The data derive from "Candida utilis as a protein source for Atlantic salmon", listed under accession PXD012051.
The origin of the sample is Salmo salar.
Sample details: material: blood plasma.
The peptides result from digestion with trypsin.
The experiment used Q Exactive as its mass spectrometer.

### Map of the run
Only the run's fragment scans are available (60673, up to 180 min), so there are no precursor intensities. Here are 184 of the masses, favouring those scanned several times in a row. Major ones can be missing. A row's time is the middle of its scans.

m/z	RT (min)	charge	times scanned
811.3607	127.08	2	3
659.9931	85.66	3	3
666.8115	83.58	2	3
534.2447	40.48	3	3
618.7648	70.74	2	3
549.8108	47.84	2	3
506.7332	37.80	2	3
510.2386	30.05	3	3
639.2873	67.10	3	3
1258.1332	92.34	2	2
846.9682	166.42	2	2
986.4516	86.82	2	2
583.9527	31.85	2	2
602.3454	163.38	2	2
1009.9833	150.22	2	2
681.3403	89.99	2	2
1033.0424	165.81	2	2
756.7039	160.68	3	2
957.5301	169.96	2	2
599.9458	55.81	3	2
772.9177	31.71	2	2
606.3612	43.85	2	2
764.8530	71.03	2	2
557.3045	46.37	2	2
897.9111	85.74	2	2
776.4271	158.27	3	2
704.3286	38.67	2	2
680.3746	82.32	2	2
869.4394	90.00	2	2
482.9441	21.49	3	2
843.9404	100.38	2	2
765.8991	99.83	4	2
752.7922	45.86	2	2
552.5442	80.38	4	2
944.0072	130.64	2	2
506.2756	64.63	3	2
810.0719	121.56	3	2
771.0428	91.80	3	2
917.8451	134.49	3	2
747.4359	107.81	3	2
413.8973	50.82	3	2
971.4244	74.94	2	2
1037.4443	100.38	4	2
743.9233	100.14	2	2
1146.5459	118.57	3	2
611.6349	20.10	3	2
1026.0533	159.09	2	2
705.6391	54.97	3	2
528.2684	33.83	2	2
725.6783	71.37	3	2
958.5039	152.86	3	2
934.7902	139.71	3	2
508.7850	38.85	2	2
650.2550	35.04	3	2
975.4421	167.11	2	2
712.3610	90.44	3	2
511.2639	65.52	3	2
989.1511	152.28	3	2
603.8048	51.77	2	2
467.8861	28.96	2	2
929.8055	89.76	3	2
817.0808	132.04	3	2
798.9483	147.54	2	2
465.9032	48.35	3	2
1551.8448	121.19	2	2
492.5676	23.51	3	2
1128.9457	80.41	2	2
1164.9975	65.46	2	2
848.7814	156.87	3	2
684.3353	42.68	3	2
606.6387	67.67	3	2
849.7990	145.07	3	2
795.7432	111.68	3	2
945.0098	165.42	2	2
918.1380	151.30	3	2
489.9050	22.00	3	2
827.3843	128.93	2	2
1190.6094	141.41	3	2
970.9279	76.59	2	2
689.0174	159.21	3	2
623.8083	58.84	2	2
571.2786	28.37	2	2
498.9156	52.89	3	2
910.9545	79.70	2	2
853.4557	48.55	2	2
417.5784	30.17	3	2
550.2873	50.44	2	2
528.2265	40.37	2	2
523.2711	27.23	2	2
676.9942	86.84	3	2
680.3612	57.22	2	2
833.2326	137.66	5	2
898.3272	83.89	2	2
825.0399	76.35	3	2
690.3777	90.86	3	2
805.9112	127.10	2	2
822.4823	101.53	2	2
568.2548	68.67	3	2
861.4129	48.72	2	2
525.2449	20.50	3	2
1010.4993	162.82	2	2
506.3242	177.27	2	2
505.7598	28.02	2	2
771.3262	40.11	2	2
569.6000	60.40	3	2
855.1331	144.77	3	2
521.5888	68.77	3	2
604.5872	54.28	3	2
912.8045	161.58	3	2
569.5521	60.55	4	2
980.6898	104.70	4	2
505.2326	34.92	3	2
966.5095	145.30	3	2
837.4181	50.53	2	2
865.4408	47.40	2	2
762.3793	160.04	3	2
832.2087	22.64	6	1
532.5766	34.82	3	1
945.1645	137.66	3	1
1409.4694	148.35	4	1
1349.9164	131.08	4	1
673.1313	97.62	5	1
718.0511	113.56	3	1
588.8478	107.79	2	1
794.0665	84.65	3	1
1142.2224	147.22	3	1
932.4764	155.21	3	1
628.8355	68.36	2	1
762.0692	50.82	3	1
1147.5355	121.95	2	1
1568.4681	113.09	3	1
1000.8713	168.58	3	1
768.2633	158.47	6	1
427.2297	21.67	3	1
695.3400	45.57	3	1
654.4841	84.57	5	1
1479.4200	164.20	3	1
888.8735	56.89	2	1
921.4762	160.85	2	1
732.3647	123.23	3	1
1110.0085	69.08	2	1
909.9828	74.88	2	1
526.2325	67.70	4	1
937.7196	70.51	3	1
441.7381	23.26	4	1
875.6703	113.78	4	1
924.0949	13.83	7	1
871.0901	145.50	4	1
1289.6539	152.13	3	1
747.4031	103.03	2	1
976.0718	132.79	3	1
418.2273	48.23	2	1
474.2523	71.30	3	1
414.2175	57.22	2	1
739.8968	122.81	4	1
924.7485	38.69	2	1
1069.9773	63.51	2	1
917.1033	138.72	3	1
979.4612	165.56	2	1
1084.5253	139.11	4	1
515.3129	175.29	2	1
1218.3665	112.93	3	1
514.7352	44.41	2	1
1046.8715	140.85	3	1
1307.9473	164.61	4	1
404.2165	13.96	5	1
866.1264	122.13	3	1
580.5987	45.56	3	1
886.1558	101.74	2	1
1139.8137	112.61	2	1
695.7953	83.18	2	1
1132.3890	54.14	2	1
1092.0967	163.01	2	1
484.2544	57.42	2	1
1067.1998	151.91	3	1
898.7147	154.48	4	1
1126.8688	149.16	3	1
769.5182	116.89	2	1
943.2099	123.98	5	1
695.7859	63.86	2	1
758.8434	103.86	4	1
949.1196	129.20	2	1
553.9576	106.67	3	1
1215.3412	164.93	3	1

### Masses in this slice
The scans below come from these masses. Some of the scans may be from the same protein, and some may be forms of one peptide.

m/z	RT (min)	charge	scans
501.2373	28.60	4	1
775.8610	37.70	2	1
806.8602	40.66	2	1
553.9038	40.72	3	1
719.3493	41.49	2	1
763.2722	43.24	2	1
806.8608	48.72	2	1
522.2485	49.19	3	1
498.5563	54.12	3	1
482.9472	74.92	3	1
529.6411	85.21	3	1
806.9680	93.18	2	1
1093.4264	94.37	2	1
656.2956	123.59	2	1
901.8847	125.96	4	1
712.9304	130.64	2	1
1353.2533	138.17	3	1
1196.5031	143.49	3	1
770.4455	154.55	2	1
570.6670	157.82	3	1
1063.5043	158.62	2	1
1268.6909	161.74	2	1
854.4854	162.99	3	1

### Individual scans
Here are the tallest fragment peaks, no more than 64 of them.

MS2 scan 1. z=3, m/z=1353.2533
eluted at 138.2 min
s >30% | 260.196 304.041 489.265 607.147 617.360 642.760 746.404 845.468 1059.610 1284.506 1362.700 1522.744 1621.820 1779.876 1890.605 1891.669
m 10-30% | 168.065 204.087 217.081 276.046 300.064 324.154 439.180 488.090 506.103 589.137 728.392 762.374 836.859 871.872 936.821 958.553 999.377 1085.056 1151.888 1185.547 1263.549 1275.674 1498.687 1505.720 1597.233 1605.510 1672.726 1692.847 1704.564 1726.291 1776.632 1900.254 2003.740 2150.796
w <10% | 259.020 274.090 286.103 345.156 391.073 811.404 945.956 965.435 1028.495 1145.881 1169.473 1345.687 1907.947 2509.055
Candidates: {"C(pyrocam)C(cam)SDTPPEDC(cam)ERDVADLFQSAVC(cam)SSETLVEKNDLK": "90%"}
From: Albumin 1 (alb1, P21848) (or a close relative)
Matched peaks: 260.196 (y2); 489.265 (y4); 617.360 (y5); 746.404 (y6); 845.468 (y7); 958.553 (y8); 1059.610 (y9); 1275.674 (y11); 1362.700 (y12); 1522.744 (y13); 1621.820 (y14); 811.404 (y14(2+)); 1692.847 (y15); 1779.876 (y16); 1907.947 (y17); 1726.291 (y30(2+)); 304.041 (b2); 391.073 (b3); 506.103 (b4); 607.147 (b5); 1605.510 (b13); 1704.564 (b14); 2003.740 (b17); 2150.796 (b18); 728.392 (y6-18); 1345.687 (y12-17); 1505.720 (y13-17); 945.956 (y17-17(2+)); 1498.687 (y26-17(2+)); 488.090 (b4-18); 589.137 (b5-18); 936.821 (b16-18(2+)); 276.046 (a2); 217.081 (internal DT); 324.154 (internal PPE); 439.180 (internal PPED)

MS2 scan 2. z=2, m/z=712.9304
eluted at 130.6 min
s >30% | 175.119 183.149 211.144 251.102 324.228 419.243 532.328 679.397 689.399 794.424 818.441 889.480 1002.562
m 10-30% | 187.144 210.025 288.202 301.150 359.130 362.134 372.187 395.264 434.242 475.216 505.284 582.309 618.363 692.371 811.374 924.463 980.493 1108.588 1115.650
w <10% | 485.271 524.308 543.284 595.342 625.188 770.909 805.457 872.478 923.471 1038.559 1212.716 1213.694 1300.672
Candidates: {"LVPLIAEALAMGVK": "99%"}
From: Albumin 1 (alb1, P21848) (or a close relative)
Matched peaks: 434.242 (y4); 505.284 (y5); 618.363 (y6); 689.399 (y7); 818.441 (y8); 889.480 (y9); 1002.562 (y10); 1115.650 (y11); 1212.716 (y12); 324.228 (internal PLI); 395.264 (internal PLIA); 524.308 (internal PLIAE); 595.342 (internal PLIAEA)

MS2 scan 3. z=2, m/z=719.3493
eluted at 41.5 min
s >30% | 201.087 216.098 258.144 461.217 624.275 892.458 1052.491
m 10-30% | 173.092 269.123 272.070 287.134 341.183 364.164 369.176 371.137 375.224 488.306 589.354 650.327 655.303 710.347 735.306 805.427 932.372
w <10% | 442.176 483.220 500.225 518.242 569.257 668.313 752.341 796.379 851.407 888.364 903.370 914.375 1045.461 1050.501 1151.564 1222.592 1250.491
Candidates: {"QSAVC(cam)SSETLVEK": "99%"}
From: Albumin 1 (alb1, P21848) (or a close relative)
Matched peaks: 375.224 (y3); 488.306 (y4); 589.354 (y5); 805.427 (y7); 892.458 (y8); 1052.491 (y9); 1151.564 (y10); 1222.592 (y11); 216.098 (b2); 287.134 (b3); 258.144 (y2-18); 269.123 (b3-18); 369.176 (b4-17); 932.372 (b9-18); 1045.461 (b10-18); 710.347 (prec-18(2+))

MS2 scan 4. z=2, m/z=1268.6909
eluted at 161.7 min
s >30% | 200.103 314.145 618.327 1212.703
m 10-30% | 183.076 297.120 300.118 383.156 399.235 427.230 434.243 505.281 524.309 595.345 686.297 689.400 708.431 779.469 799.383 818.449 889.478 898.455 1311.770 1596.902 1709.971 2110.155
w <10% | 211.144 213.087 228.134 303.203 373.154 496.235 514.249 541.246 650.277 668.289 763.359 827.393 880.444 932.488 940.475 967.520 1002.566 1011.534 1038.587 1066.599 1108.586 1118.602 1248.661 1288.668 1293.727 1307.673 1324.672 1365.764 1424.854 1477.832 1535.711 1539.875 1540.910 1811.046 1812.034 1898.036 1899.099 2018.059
Compared with scan 2, this peptide measures about 1111.52 Da heavier. The peaks in common include scan 2's y4, y5, y7, y8, y9, y10 and y12.
Candidates: {"AQNLPDSTLGDLVPLIAEALAMGVK": "99%"}
From: Albumin 1 (alb1, P21848) (or a close relative)
Matched peaks: 303.203 (y3); 434.243 (y4); 505.281 (y5); 689.400 (y7); 818.449 (y8); 889.478 (y9); 1002.566 (y10); 1212.703 (y12); 1311.770 (y13); 1424.854 (y14); 1539.875 (y15); 1596.902 (y16); 1709.971 (y17); 1811.046 (y18); 2110.155 (y21); 200.103 (b2); 314.145 (b3); 427.230 (b4); 827.393 (b8); 940.475 (b9); 1324.672 (b13); 183.076 (b2-17); 297.120 (b3-17); 399.235 (a4); 211.144 (internal LP); 213.087 (internal PD); 228.134 (internal NL); 300.118 (internal PDS); 514.249 (internal PDSTL); 524.309 (internal PLIAE); 595.345 (internal PLIAEA)

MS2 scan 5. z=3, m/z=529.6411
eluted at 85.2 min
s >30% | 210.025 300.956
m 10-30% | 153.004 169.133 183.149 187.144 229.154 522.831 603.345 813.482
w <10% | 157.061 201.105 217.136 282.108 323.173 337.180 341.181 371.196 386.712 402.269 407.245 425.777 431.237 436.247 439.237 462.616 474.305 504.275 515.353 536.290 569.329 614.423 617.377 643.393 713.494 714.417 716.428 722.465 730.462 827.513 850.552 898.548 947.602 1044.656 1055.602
Candidates: {"SNPMLPPHVVLAIAK": "90%"}
From: Albumin 1 (alb1, P21848) (or a close relative)
Matched peaks: 402.269 (y4); 515.353 (y5); 614.423 (y6); 713.494 (y7); 850.552 (y8); 425.777 (y8(2+)); 947.602 (y9); 474.305 (y9(2+)); 1044.656 (y10); 522.831 (y10(2+)); 462.616 (y13(3+)); 282.108 (b3-17)

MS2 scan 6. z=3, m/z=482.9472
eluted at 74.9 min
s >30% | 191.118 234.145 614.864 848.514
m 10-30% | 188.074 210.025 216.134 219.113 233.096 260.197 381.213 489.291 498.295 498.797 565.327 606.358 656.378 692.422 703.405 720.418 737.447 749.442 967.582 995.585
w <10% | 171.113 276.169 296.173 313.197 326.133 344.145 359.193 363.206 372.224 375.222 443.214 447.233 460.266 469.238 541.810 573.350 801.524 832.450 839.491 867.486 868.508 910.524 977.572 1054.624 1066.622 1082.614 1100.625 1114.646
Candidates: {"AFVGRFIFKFSK": "90%"}
From: Albumin 1 (alb1, P21848) (or a close relative)
Matched peaks: 234.145 (y2); 381.213 (y3); 656.378 (y5); 565.327 (y9(2+)); 614.864 (y10(2+)); 219.113 (b2); 1066.622 (b9); 216.134 (y2-18); 363.206 (y3-18); 1054.624 (y8-18); 191.118 (a2); 276.169 (internal FK); 313.197 (internal VGR); 460.266 (internal FVGR)

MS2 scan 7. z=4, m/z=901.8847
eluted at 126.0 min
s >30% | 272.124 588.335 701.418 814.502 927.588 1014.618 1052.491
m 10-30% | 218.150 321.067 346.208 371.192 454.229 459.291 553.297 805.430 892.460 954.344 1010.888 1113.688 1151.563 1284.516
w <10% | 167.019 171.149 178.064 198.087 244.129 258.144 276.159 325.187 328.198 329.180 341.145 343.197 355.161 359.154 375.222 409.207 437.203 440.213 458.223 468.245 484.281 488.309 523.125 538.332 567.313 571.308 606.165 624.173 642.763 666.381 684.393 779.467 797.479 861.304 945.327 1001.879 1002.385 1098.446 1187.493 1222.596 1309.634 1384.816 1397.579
Compared with scan 3, the neutral mass is about 2166.83 Da heavier. Shared peaks include that scan's y3, y4, y7, y8, y9, y10 and y11.
Candidates: {"C(cam)C(cam)SDTPPEDC(cam)ERDVADLFQSAVC(cam)SSETLVEK": "99%"}
From: Albumin 1 (alb1, P21848) (or a close relative)
Matched peaks: 276.159 (y2); 375.222 (y3); 488.309 (y4); 805.430 (y7); 892.460 (y8); 1052.491 (y9); 1151.563 (y10); 1222.596 (y11); 1309.634 (y12); 321.067 (b2); 523.125 (b4); 624.173 (b5); 861.304 (b14(2+)); 954.344 (b16(2+)); 1010.888 (b17(2+)); 258.144 (y2-18); 606.165 (b5-18); 945.327 (b16-18(2+)); 1001.879 (b17-18(2+)); 1002.385 (b17-17(2+))

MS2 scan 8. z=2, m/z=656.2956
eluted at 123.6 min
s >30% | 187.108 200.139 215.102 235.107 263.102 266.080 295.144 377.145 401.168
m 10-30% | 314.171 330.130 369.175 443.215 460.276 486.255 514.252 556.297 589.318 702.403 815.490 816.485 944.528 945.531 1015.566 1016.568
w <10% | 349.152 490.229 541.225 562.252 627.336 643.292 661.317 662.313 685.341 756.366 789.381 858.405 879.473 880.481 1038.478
Candidates: {"DVADLFQSAVC(cam)S": "99%"}
From: Albumin 1 (alb1, P21848) (or a close relative)
Matched peaks: 266.080 (y2); 215.102 (b2); 401.168 (b4); 514.252 (b5); 661.317 (b6); 789.381 (b7); 858.405 (b8-18); 187.108 (a2); 486.255 (a5)

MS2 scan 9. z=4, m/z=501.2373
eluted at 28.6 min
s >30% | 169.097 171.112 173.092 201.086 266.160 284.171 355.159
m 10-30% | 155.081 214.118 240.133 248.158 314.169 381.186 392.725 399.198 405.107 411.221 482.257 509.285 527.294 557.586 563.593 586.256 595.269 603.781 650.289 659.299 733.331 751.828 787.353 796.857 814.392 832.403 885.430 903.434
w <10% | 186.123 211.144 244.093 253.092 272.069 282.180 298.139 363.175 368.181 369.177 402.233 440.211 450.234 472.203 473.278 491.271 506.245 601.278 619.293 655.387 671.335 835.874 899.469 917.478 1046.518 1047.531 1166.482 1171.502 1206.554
Candidates: {"AELPAADQC(cam)EDFKKDHK": "99%"}
From: Albumin 1 (alb1, P21848) (or a close relative)
Matched peaks: 284.171 (y2); 399.198 (y3); 527.294 (y4); 655.387 (y5); 917.478 (y7); 1046.518 (y8); 1206.554 (y9); 603.781 (y9(2+)); 563.593 (y14(3+)); 601.278 (y15(3+)); 201.086 (b2); 314.169 (b3); 411.221 (b4); 482.257 (b5); 266.160 (y2-18); 381.186 (y3-18); 509.285 (y4-18); 392.725 (y6-18(2+)); 899.469 (y7-18); 450.234 (y7-18(2+)); 595.269 (y9-17(2+)); 659.299 (y10-17(2+)); 751.828 (y12-18(2+)); 787.353 (y13-18(2+)); 835.874 (y14-18(2+)); 173.092 (a2); 169.097 (internal PA); 211.144 (internal LP); 240.133 (internal PAA); 244.093 (internal DQ); 253.092 (internal DH); 282.180 (internal LPA); 355.159 (internal PAAD); 405.107 (internal C(cam)ED)

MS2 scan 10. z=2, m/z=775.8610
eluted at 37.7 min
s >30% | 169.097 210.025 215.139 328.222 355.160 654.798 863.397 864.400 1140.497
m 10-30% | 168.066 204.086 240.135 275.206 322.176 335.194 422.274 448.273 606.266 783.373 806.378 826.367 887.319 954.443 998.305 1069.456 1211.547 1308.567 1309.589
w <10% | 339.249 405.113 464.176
Candidates: {"ELPAADQC(cam)EDFKK": "99%"}
From: Albumin 1 (alb1, P21848) (or a close relative)
Matched peaks: 275.206 (y2); 422.274 (y3); 826.367 (y6); 954.443 (y7); 1069.456 (y8); 1140.497 (y9); 1211.547 (y10); 606.266 (y10(2+)); 1308.567 (y11); 654.798 (y11(2+)); 322.176 (b3-18); 215.139 (a2); 169.097 (internal PA); 240.135 (internal PAA); 355.160 (internal PAAD)

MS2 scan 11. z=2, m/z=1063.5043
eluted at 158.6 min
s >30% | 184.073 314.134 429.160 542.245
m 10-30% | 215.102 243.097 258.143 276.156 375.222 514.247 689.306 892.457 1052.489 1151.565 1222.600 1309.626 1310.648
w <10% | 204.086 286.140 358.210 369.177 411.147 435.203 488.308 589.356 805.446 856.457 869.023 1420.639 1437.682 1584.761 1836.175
Relative to scan 3, this peptide measures about 688.31 Da heavier. Shared peaks include scan 3's y3, y4, y5, y8, y9, y10 and y11.
Candidates: {"(fo)-DVADLFQSAVC(cam)SSETLVEK": "90%"}
From: Albumin 1 (alb1, P21848) (or a close relative)
Matched peaks: 276.156 (y2); 375.222 (y3); 488.308 (y4); 589.356 (y5); 892.457 (y8); 1052.489 (y9); 1151.565 (y10); 1222.600 (y11); 1309.626 (y12); 1437.682 (y13); 1584.761 (y14); 243.097 (b2); 314.134 (b3); 429.160 (b4); 542.245 (b5); 689.306 (b6); 258.143 (y2-18); 1420.639 (y13-17); 411.147 (b4-18); 215.102 (a2); 286.140 (a3); 514.247 (a5)

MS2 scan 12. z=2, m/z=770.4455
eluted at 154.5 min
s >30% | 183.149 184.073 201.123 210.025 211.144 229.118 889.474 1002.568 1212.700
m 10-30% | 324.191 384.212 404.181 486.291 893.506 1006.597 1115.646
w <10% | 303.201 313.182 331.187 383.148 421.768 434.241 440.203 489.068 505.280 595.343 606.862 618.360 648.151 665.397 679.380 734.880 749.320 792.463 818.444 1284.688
Against scan 2, this peptide measures about 115.03 Da heavier. Shared peaks include scan 2's y4, y5, y6, y8, y9, y10, y11 and y12.
Candidates: {"DLVPLIAEALAMGVK": "99%"}
From: Albumin 1 (alb1, P21848) (or a close relative)
Matched peaks: 303.201 (y3); 434.241 (y4); 505.280 (y5); 618.360 (y6); 818.444 (y8); 889.474 (y9); 1002.568 (y10); 1115.646 (y11); 1212.700 (y12); 606.862 (y12(2+)); 229.118 (b2); 201.123 (a2); 595.343 (internal PLIAEA)

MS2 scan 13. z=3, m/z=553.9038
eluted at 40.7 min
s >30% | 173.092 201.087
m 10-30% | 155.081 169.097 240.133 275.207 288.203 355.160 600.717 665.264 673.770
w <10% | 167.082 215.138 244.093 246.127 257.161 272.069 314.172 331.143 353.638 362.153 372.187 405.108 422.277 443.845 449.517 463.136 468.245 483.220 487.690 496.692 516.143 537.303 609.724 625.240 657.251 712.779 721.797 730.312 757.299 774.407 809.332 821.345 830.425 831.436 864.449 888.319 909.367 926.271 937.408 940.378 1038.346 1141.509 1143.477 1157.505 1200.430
Against scan 9, the neutral mass is about 342.23 Da lighter. Shared peaks include that scan's b2 and b3. Shifted by that mass, divided by the ion's charge: scan 9's y14(3+) to 449.517 (y11(3+) here).
Candidates: {"AELPAADQC(cam)EDFKK + a calcium ion in place of two protons (+37.947 Da) (site open)": "90%"}
From: Albumin 1 (alb1, P21848) (or a close relative)
Matched peaks: 275.207 (y2); 422.277 (y3); 537.303 (y4); 496.692 (y7(2+)); 625.240 (y10(2+)); 673.770 (y11(2+)); 449.517 (y11(3+)); 730.312 (y12(2+)); 201.087 (b2); 314.172 (b3); 757.299 (b13(2+)); 487.690 (y7-18(2+)); 721.797 (y12-17(2+)); 173.092 (a2); 169.097 (internal PA); 240.133 (internal PAA); 244.093 (internal DQ); 355.160 (internal PAAD); 483.220 (internal PAADQ)

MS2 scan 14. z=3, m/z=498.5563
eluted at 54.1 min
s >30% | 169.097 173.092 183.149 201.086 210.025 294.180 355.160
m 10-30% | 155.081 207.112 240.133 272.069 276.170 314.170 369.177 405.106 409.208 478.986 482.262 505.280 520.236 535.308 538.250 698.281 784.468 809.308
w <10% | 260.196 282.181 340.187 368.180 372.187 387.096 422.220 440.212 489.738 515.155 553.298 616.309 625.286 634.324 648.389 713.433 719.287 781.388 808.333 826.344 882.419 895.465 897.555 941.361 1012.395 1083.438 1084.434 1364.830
Relative to scan 9, the neutral mass is about 508.27 Da lighter. The peaks in common include that scan's b2, b3 and b5. Shifted by that mass: that scan's y7 to 409.208 (y3 here), y8 to 538.250 (y4 here), y9 to 698.281 (y5 here).
Candidates: {"AELPAADQC(cam)EDFK": "99%"}
From: Albumin 1 (alb1, P21848) (or a close relative)
Matched peaks: 294.180 (y2); 409.208 (y3); 538.250 (y4); 698.281 (y5); 826.344 (y6); 941.361 (y7); 1012.395 (y8); 1083.438 (y9); 201.086 (b2); 314.170 (b3); 482.262 (b5); 553.298 (b6); 276.170 (y2-18); 520.236 (y4-18); 808.333 (y6-18); 809.308 (y6-17); 173.092 (a2); 169.097 (internal PA); 240.133 (internal PAA); 282.181 (internal LPA); 340.187 (internal ELP); 355.160 (internal PAAD); 387.096 (internal C(cam)ED-18); 405.106 (internal C(cam)ED); 1084.434 (y9 13C)

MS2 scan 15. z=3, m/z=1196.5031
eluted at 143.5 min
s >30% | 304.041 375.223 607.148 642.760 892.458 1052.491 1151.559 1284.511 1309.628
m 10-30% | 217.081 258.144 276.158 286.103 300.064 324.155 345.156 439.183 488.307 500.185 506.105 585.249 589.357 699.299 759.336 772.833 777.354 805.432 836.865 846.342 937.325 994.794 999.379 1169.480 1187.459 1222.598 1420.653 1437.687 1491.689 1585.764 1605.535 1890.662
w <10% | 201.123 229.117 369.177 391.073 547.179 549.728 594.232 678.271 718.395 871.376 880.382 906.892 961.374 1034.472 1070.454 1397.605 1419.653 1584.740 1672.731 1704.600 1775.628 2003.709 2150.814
Compared with scan 7, the neutral mass is about 17.02 Da lighter. Recurring here: scan 7's y3, y4, y7, y8, y9, y10, y11 and y12. Shifted by that mass: scan 7's b2 to 304.041, b4 to 506.105, b5 to 607.148.
Candidates: {"C(pyrocam)C(cam)SDTPPEDC(cam)ERDVADLFQSAVC(cam)SSETLVEK": "90%"}
From: Albumin 1 (alb1, P21848) (or a close relative)
Matched peaks: 276.158 (y2); 375.223 (y3); 488.307 (y4); 589.357 (y5); 718.395 (y6); 805.432 (y7); 892.458 (y8); 1052.491 (y9); 1151.559 (y10); 1222.598 (y11); 1309.628 (y12); 1437.687 (y13); 1584.740 (y14); 304.041 (b2); 391.073 (b3); 506.105 (b4); 607.148 (b5); 1605.535 (b13); 1704.600 (b14); 1775.628 (b15); 1890.662 (b16); 2003.709 (b17); 2150.814 (b18); 258.144 (y2-18); 1034.472 (y9-18); 1420.653 (y13-17); 937.325 (b16-17(2+)); 201.123 (internal DL-28); 217.081 (internal DT); 229.117 (internal DL); 324.155 (internal PPE); 439.183 (internal PPED)

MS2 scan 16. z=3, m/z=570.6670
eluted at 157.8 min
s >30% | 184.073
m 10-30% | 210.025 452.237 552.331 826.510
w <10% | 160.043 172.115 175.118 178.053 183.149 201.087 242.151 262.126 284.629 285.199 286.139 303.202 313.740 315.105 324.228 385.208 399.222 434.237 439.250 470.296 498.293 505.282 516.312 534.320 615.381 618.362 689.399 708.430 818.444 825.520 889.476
Relative to scan 12, this peptide measures about 170.10 Da heavier. The peaks in common include scan 12's y3, y4, y5, y6, y8 and y9. Shifted by that mass: that scan's b2 to 399.222 (b4 here).
Candidates: {"LGDLVPLIAEALAMGVK": "90%"}
From: Albumin 1 (alb1, P21848) (or a close relative)
Matched peaks: 303.202 (y3); 434.237 (y4); 505.282 (y5); 618.362 (y6); 689.399 (y7); 818.444 (y8); 889.476 (y9); 286.139 (b3); 399.222 (b4); 498.293 (b5); 708.430 (b7); 470.296 (a5)

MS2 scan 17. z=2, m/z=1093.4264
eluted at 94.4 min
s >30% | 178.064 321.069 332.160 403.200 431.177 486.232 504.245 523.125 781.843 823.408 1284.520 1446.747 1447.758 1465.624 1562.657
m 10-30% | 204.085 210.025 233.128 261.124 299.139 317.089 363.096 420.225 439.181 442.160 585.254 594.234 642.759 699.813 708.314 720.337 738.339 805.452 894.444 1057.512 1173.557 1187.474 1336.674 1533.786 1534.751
Candidates: {"C(cam)C(cam)SDTPPEDC(cam)ERDVADLF": "60%"}
From: Albumin 1 (alb1, P21848) (or a close relative), if the peptide is right
Matched peaks: 1465.624 (y12); 1562.657 (y13); 781.843 (y13(2+)); 321.069 (b2); 523.125 (b4); 363.096 (internal C(cam)SD); 439.181 (internal PPED)

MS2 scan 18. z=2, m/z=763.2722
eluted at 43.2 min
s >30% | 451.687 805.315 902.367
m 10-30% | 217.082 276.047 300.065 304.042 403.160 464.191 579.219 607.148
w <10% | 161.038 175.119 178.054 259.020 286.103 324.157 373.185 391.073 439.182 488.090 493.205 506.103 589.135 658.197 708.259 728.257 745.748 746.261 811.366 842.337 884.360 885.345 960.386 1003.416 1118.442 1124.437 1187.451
Candidates: {"C(cam)C(cam)SDTPPEDC(cam)ER": "99%"}
From: Albumin 1 (alb1, P21848) (or a close relative)
Matched peaks: 175.119 (y1); 464.191 (y3); 579.219 (y4); 708.259 (y5); 805.315 (y6); 403.160 (y6(2+)); 902.367 (y7); 451.687 (y7(2+)); 1003.416 (y8); 1118.442 (y9); 884.360 (y7-18); 885.345 (y7-17); 493.205 (y8-18(2+)); 217.082 (internal DT); 324.157 (internal PPE); 439.182 (internal PPED); 728.257 (internal PPEDC(cam)E)

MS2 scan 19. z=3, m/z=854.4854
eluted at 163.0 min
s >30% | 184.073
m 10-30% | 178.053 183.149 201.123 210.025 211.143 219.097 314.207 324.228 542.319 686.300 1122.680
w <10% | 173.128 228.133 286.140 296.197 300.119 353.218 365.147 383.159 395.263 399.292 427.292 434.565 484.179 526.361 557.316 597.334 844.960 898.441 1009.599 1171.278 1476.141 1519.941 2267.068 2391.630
Candidates: {"SLILVGLAQNLPDSTLGDLVPLIAE": "90%"}
From: Albumin 1 (alb1, P21848) (or a close relative)
Matched peaks: 219.097 (y2); 542.319 (y5); 201.123 (b2); 314.207 (b3); 427.292 (b4); 526.361 (b5); 1009.599 (b10); 1122.680 (b11); 296.197 (b3-18); 173.128 (a2); 286.140 (internal LGD); 300.119 (internal PDS); 324.228 (internal PLI); 395.263 (internal PLIA)

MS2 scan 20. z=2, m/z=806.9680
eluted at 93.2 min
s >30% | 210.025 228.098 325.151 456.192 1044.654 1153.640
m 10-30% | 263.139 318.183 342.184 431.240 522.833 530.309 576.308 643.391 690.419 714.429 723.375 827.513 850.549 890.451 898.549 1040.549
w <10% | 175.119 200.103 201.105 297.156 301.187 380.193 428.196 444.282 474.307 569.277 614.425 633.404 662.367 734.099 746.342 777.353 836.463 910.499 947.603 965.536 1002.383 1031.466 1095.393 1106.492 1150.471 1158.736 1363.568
Compared with scan 5, the neutral mass is about 26.02 Da heavier. Shared peaks include scan 5's y6, y8, y9, y9(2+), y10 and y10(2+).
Candidates: {"(+26)-SNPMLPPHVVLAIAK": "90%"}
From: Albumin 1 (alb1, P21848) (or a close relative)
Matched peaks: 614.425 (y6); 850.549 (y8); 947.603 (y9); 474.307 (y9(2+)); 1044.654 (y10); 522.833 (y10(2+)); 228.098 (b2); 325.151 (b3); 456.192 (b4); 569.277 (b5); 200.103 (a2); 297.156 (a3); 428.196 (a4); 342.184 (internal PML); 431.240 (internal PPHV); 530.309 (internal PPHVV); 643.391 (internal PPHVVL)

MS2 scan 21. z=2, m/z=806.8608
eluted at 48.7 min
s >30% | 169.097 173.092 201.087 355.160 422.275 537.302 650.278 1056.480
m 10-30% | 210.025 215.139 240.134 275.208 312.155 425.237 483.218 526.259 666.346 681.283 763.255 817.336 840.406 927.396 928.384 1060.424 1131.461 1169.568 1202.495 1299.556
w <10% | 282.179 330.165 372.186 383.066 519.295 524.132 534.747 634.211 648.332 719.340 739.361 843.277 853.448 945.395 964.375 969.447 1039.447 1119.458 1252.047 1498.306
Against scan 13, this peptide measures about 46.98 Da lighter. Shared peaks include scan 13's b2, y2, y3 and y4. Shifted by that mass, divided by the ion's charge: scan 13's y11(2+) to 650.278.
Candidates: {"AELPAADQC(triox)EDFKK": "90%"}
From: Albumin 1 (alb1, P21848) (or a close relative)
Matched peaks: 275.208 (y2); 422.275 (y3); 537.302 (y4); 666.346 (y5); 817.336 (y6); 945.395 (y7); 1060.424 (y8); 1131.461 (y9); 1202.495 (y10); 1299.556 (y11); 650.278 (y11(2+)); 201.087 (b2); 519.295 (y4-18); 648.332 (y5-18); 927.396 (y7-18); 173.092 (a2); 169.097 (internal PA); 240.134 (internal PAA); 282.179 (internal LPA); 355.160 (internal PAAD); 483.218 (internal PAADQ); 524.132 (internal DQC(triox)E); 634.211 (internal PAADQC(triox))

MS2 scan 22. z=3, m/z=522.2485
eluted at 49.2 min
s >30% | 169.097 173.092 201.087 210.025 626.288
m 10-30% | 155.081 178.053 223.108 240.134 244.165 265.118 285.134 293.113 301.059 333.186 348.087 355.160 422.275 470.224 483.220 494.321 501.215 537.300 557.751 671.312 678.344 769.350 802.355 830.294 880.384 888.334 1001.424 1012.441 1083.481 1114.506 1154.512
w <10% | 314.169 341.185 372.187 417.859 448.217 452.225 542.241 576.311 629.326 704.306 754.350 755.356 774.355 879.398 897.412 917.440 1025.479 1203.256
Against scan 10, the neutral mass is about 14.02 Da heavier. The peaks in common include that scan's y3. Shifted by that mass: scan 10's y8 to 1083.481 (y9 here), y9 to 1154.512 (y10 here).
Candidates: {"AELPAADQCEDFKK": "99%"}
From: Albumin 1 (alb1, P21848) (or a close relative)
Matched peaks: 422.275 (y3); 537.300 (y4); 769.350 (y6); 897.412 (y7); 1012.441 (y8); 1083.481 (y9); 542.241 (y9(2+)); 1154.512 (y10); 626.288 (y11(2+)); 417.859 (y11(3+)); 201.087 (b2); 314.169 (b3); 879.398 (y7-18); 880.384 (y7-17); 173.092 (a2); 169.097 (internal PA); 240.134 (internal PAA); 348.087 (internal CED); 355.160 (internal PAAD); 483.220 (internal PAADQ)

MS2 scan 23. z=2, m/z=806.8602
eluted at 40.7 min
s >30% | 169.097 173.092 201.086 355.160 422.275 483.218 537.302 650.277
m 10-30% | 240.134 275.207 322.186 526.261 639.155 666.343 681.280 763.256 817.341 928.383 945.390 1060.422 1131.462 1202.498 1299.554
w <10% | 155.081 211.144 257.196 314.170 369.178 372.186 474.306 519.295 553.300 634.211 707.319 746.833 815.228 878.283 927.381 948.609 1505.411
The same precursor as scan 21, but 8 min earlier. The peaks in common include that scan's y5, y6, y7, y8, y9, y10, y11 and y11(2+).
Candidates: {"AELPAADQC(triox)EDFKK": "90%"}
From: Albumin 1 (alb1, P21848) (or a close relative)
Matched peaks: 275.207 (y2); 422.275 (y3); 537.302 (y4); 666.343 (y5); 817.341 (y6); 945.390 (y7); 1060.422 (y8); 1131.462 (y9); 1202.498 (y10); 1299.554 (y11); 650.277 (y11(2+)); 201.086 (b2); 314.170 (b3); 553.300 (b6); 257.196 (y2-18); 519.295 (y4-18); 927.381 (y7-18); 173.092 (a2); 169.097 (internal PA); 211.144 (internal LP); 240.134 (internal PAA); 355.160 (internal PAAD); 483.218 (internal PAADQ); 634.211 (internal PAADQC(triox))

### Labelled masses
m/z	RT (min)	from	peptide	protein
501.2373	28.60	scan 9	AELPAADQC(cam)EDFKKDHK	alb1 (or a close relative)
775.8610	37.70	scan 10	ELPAADQC(cam)EDFKK	alb1 (or a close relative)
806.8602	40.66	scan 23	AELPAADQC(triox)EDFKK	alb1 (or a close relative)
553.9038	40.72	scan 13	AELPAADQC(cam)EDFKK with a calcium ion in place of two protons (+37.947 Da); the site is not settled	alb1 (or a close relative)
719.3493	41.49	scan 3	QSAVC(cam)SSETLVEK	alb1 (or a close relative)
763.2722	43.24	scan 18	C(cam)C(cam)SDTPPEDC(cam)ER	alb1 (or a close relative)
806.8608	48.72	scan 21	AELPAADQC(triox)EDFKK	alb1 (or a close relative)
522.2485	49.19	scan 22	AELPAADQCEDFKK	alb1 (or a close relative)
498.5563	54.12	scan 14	AELPAADQC(cam)EDFK	alb1 (or a close relative)
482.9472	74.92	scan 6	AFVGRFIFKFSK	alb1 (or a close relative)
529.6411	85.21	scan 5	SNPMLPPHVVLAIAK	alb1 (or a close relative)
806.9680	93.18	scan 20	(+26)-SNPMLPPHVVLAIAK	alb1 (or a close relative)
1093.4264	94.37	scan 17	C(cam)C(cam)SDTPPEDC(cam)ERDVADLF (uncertain)	alb1 (or a close relative), if the peptide is right
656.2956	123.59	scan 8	DVADLFQSAVC(cam)S	alb1 (or a close relative)
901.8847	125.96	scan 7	C(cam)C(cam)SDTPPEDC(cam)ERDVADLFQSAVC(cam)SSETLVEK	alb1 (or a close relative)
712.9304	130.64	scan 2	LVPLIAEALAMGVK	alb1 (or a close relative)
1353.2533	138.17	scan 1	C(pyrocam)C(cam)SDTPPEDC(cam)ERDVADLFQSAVC(cam)SSETLVEKNDLK	alb1 (or a close relative)
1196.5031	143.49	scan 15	C(pyrocam)C(cam)SDTPPEDC(cam)ERDVADLFQSAVC(cam)SSETLVEK	alb1 (or a close relative)
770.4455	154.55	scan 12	DLVPLIAEALAMGVK	alb1 (or a close relative)
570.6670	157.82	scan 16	LGDLVPLIAEALAMGVK	alb1 (or a close relative)
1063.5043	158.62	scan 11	(fo)-DVADLFQSAVC(cam)SSETLVEK	alb1 (or a close relative)
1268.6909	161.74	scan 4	AQNLPDSTLGDLVPLIAEALAMGVK	alb1 (or a close relative)
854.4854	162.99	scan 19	SLILVGLAQNLPDSTLGDLVPLIAE	alb1 (or a close relative)

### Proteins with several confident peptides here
- Scans 1, 2, 3, 4, 5, 6, 7, 8, 9, 10, 11, 12, 13, 14, 15, 16, 18, 19, 20, 21, 22 and 23: 17 peptides of Albumin 1 (alb1, P21848). These scans cover residues 39-105 and 134-177 of its 608 residues. Each could also come from a close relative. Scan 17 may belong here too.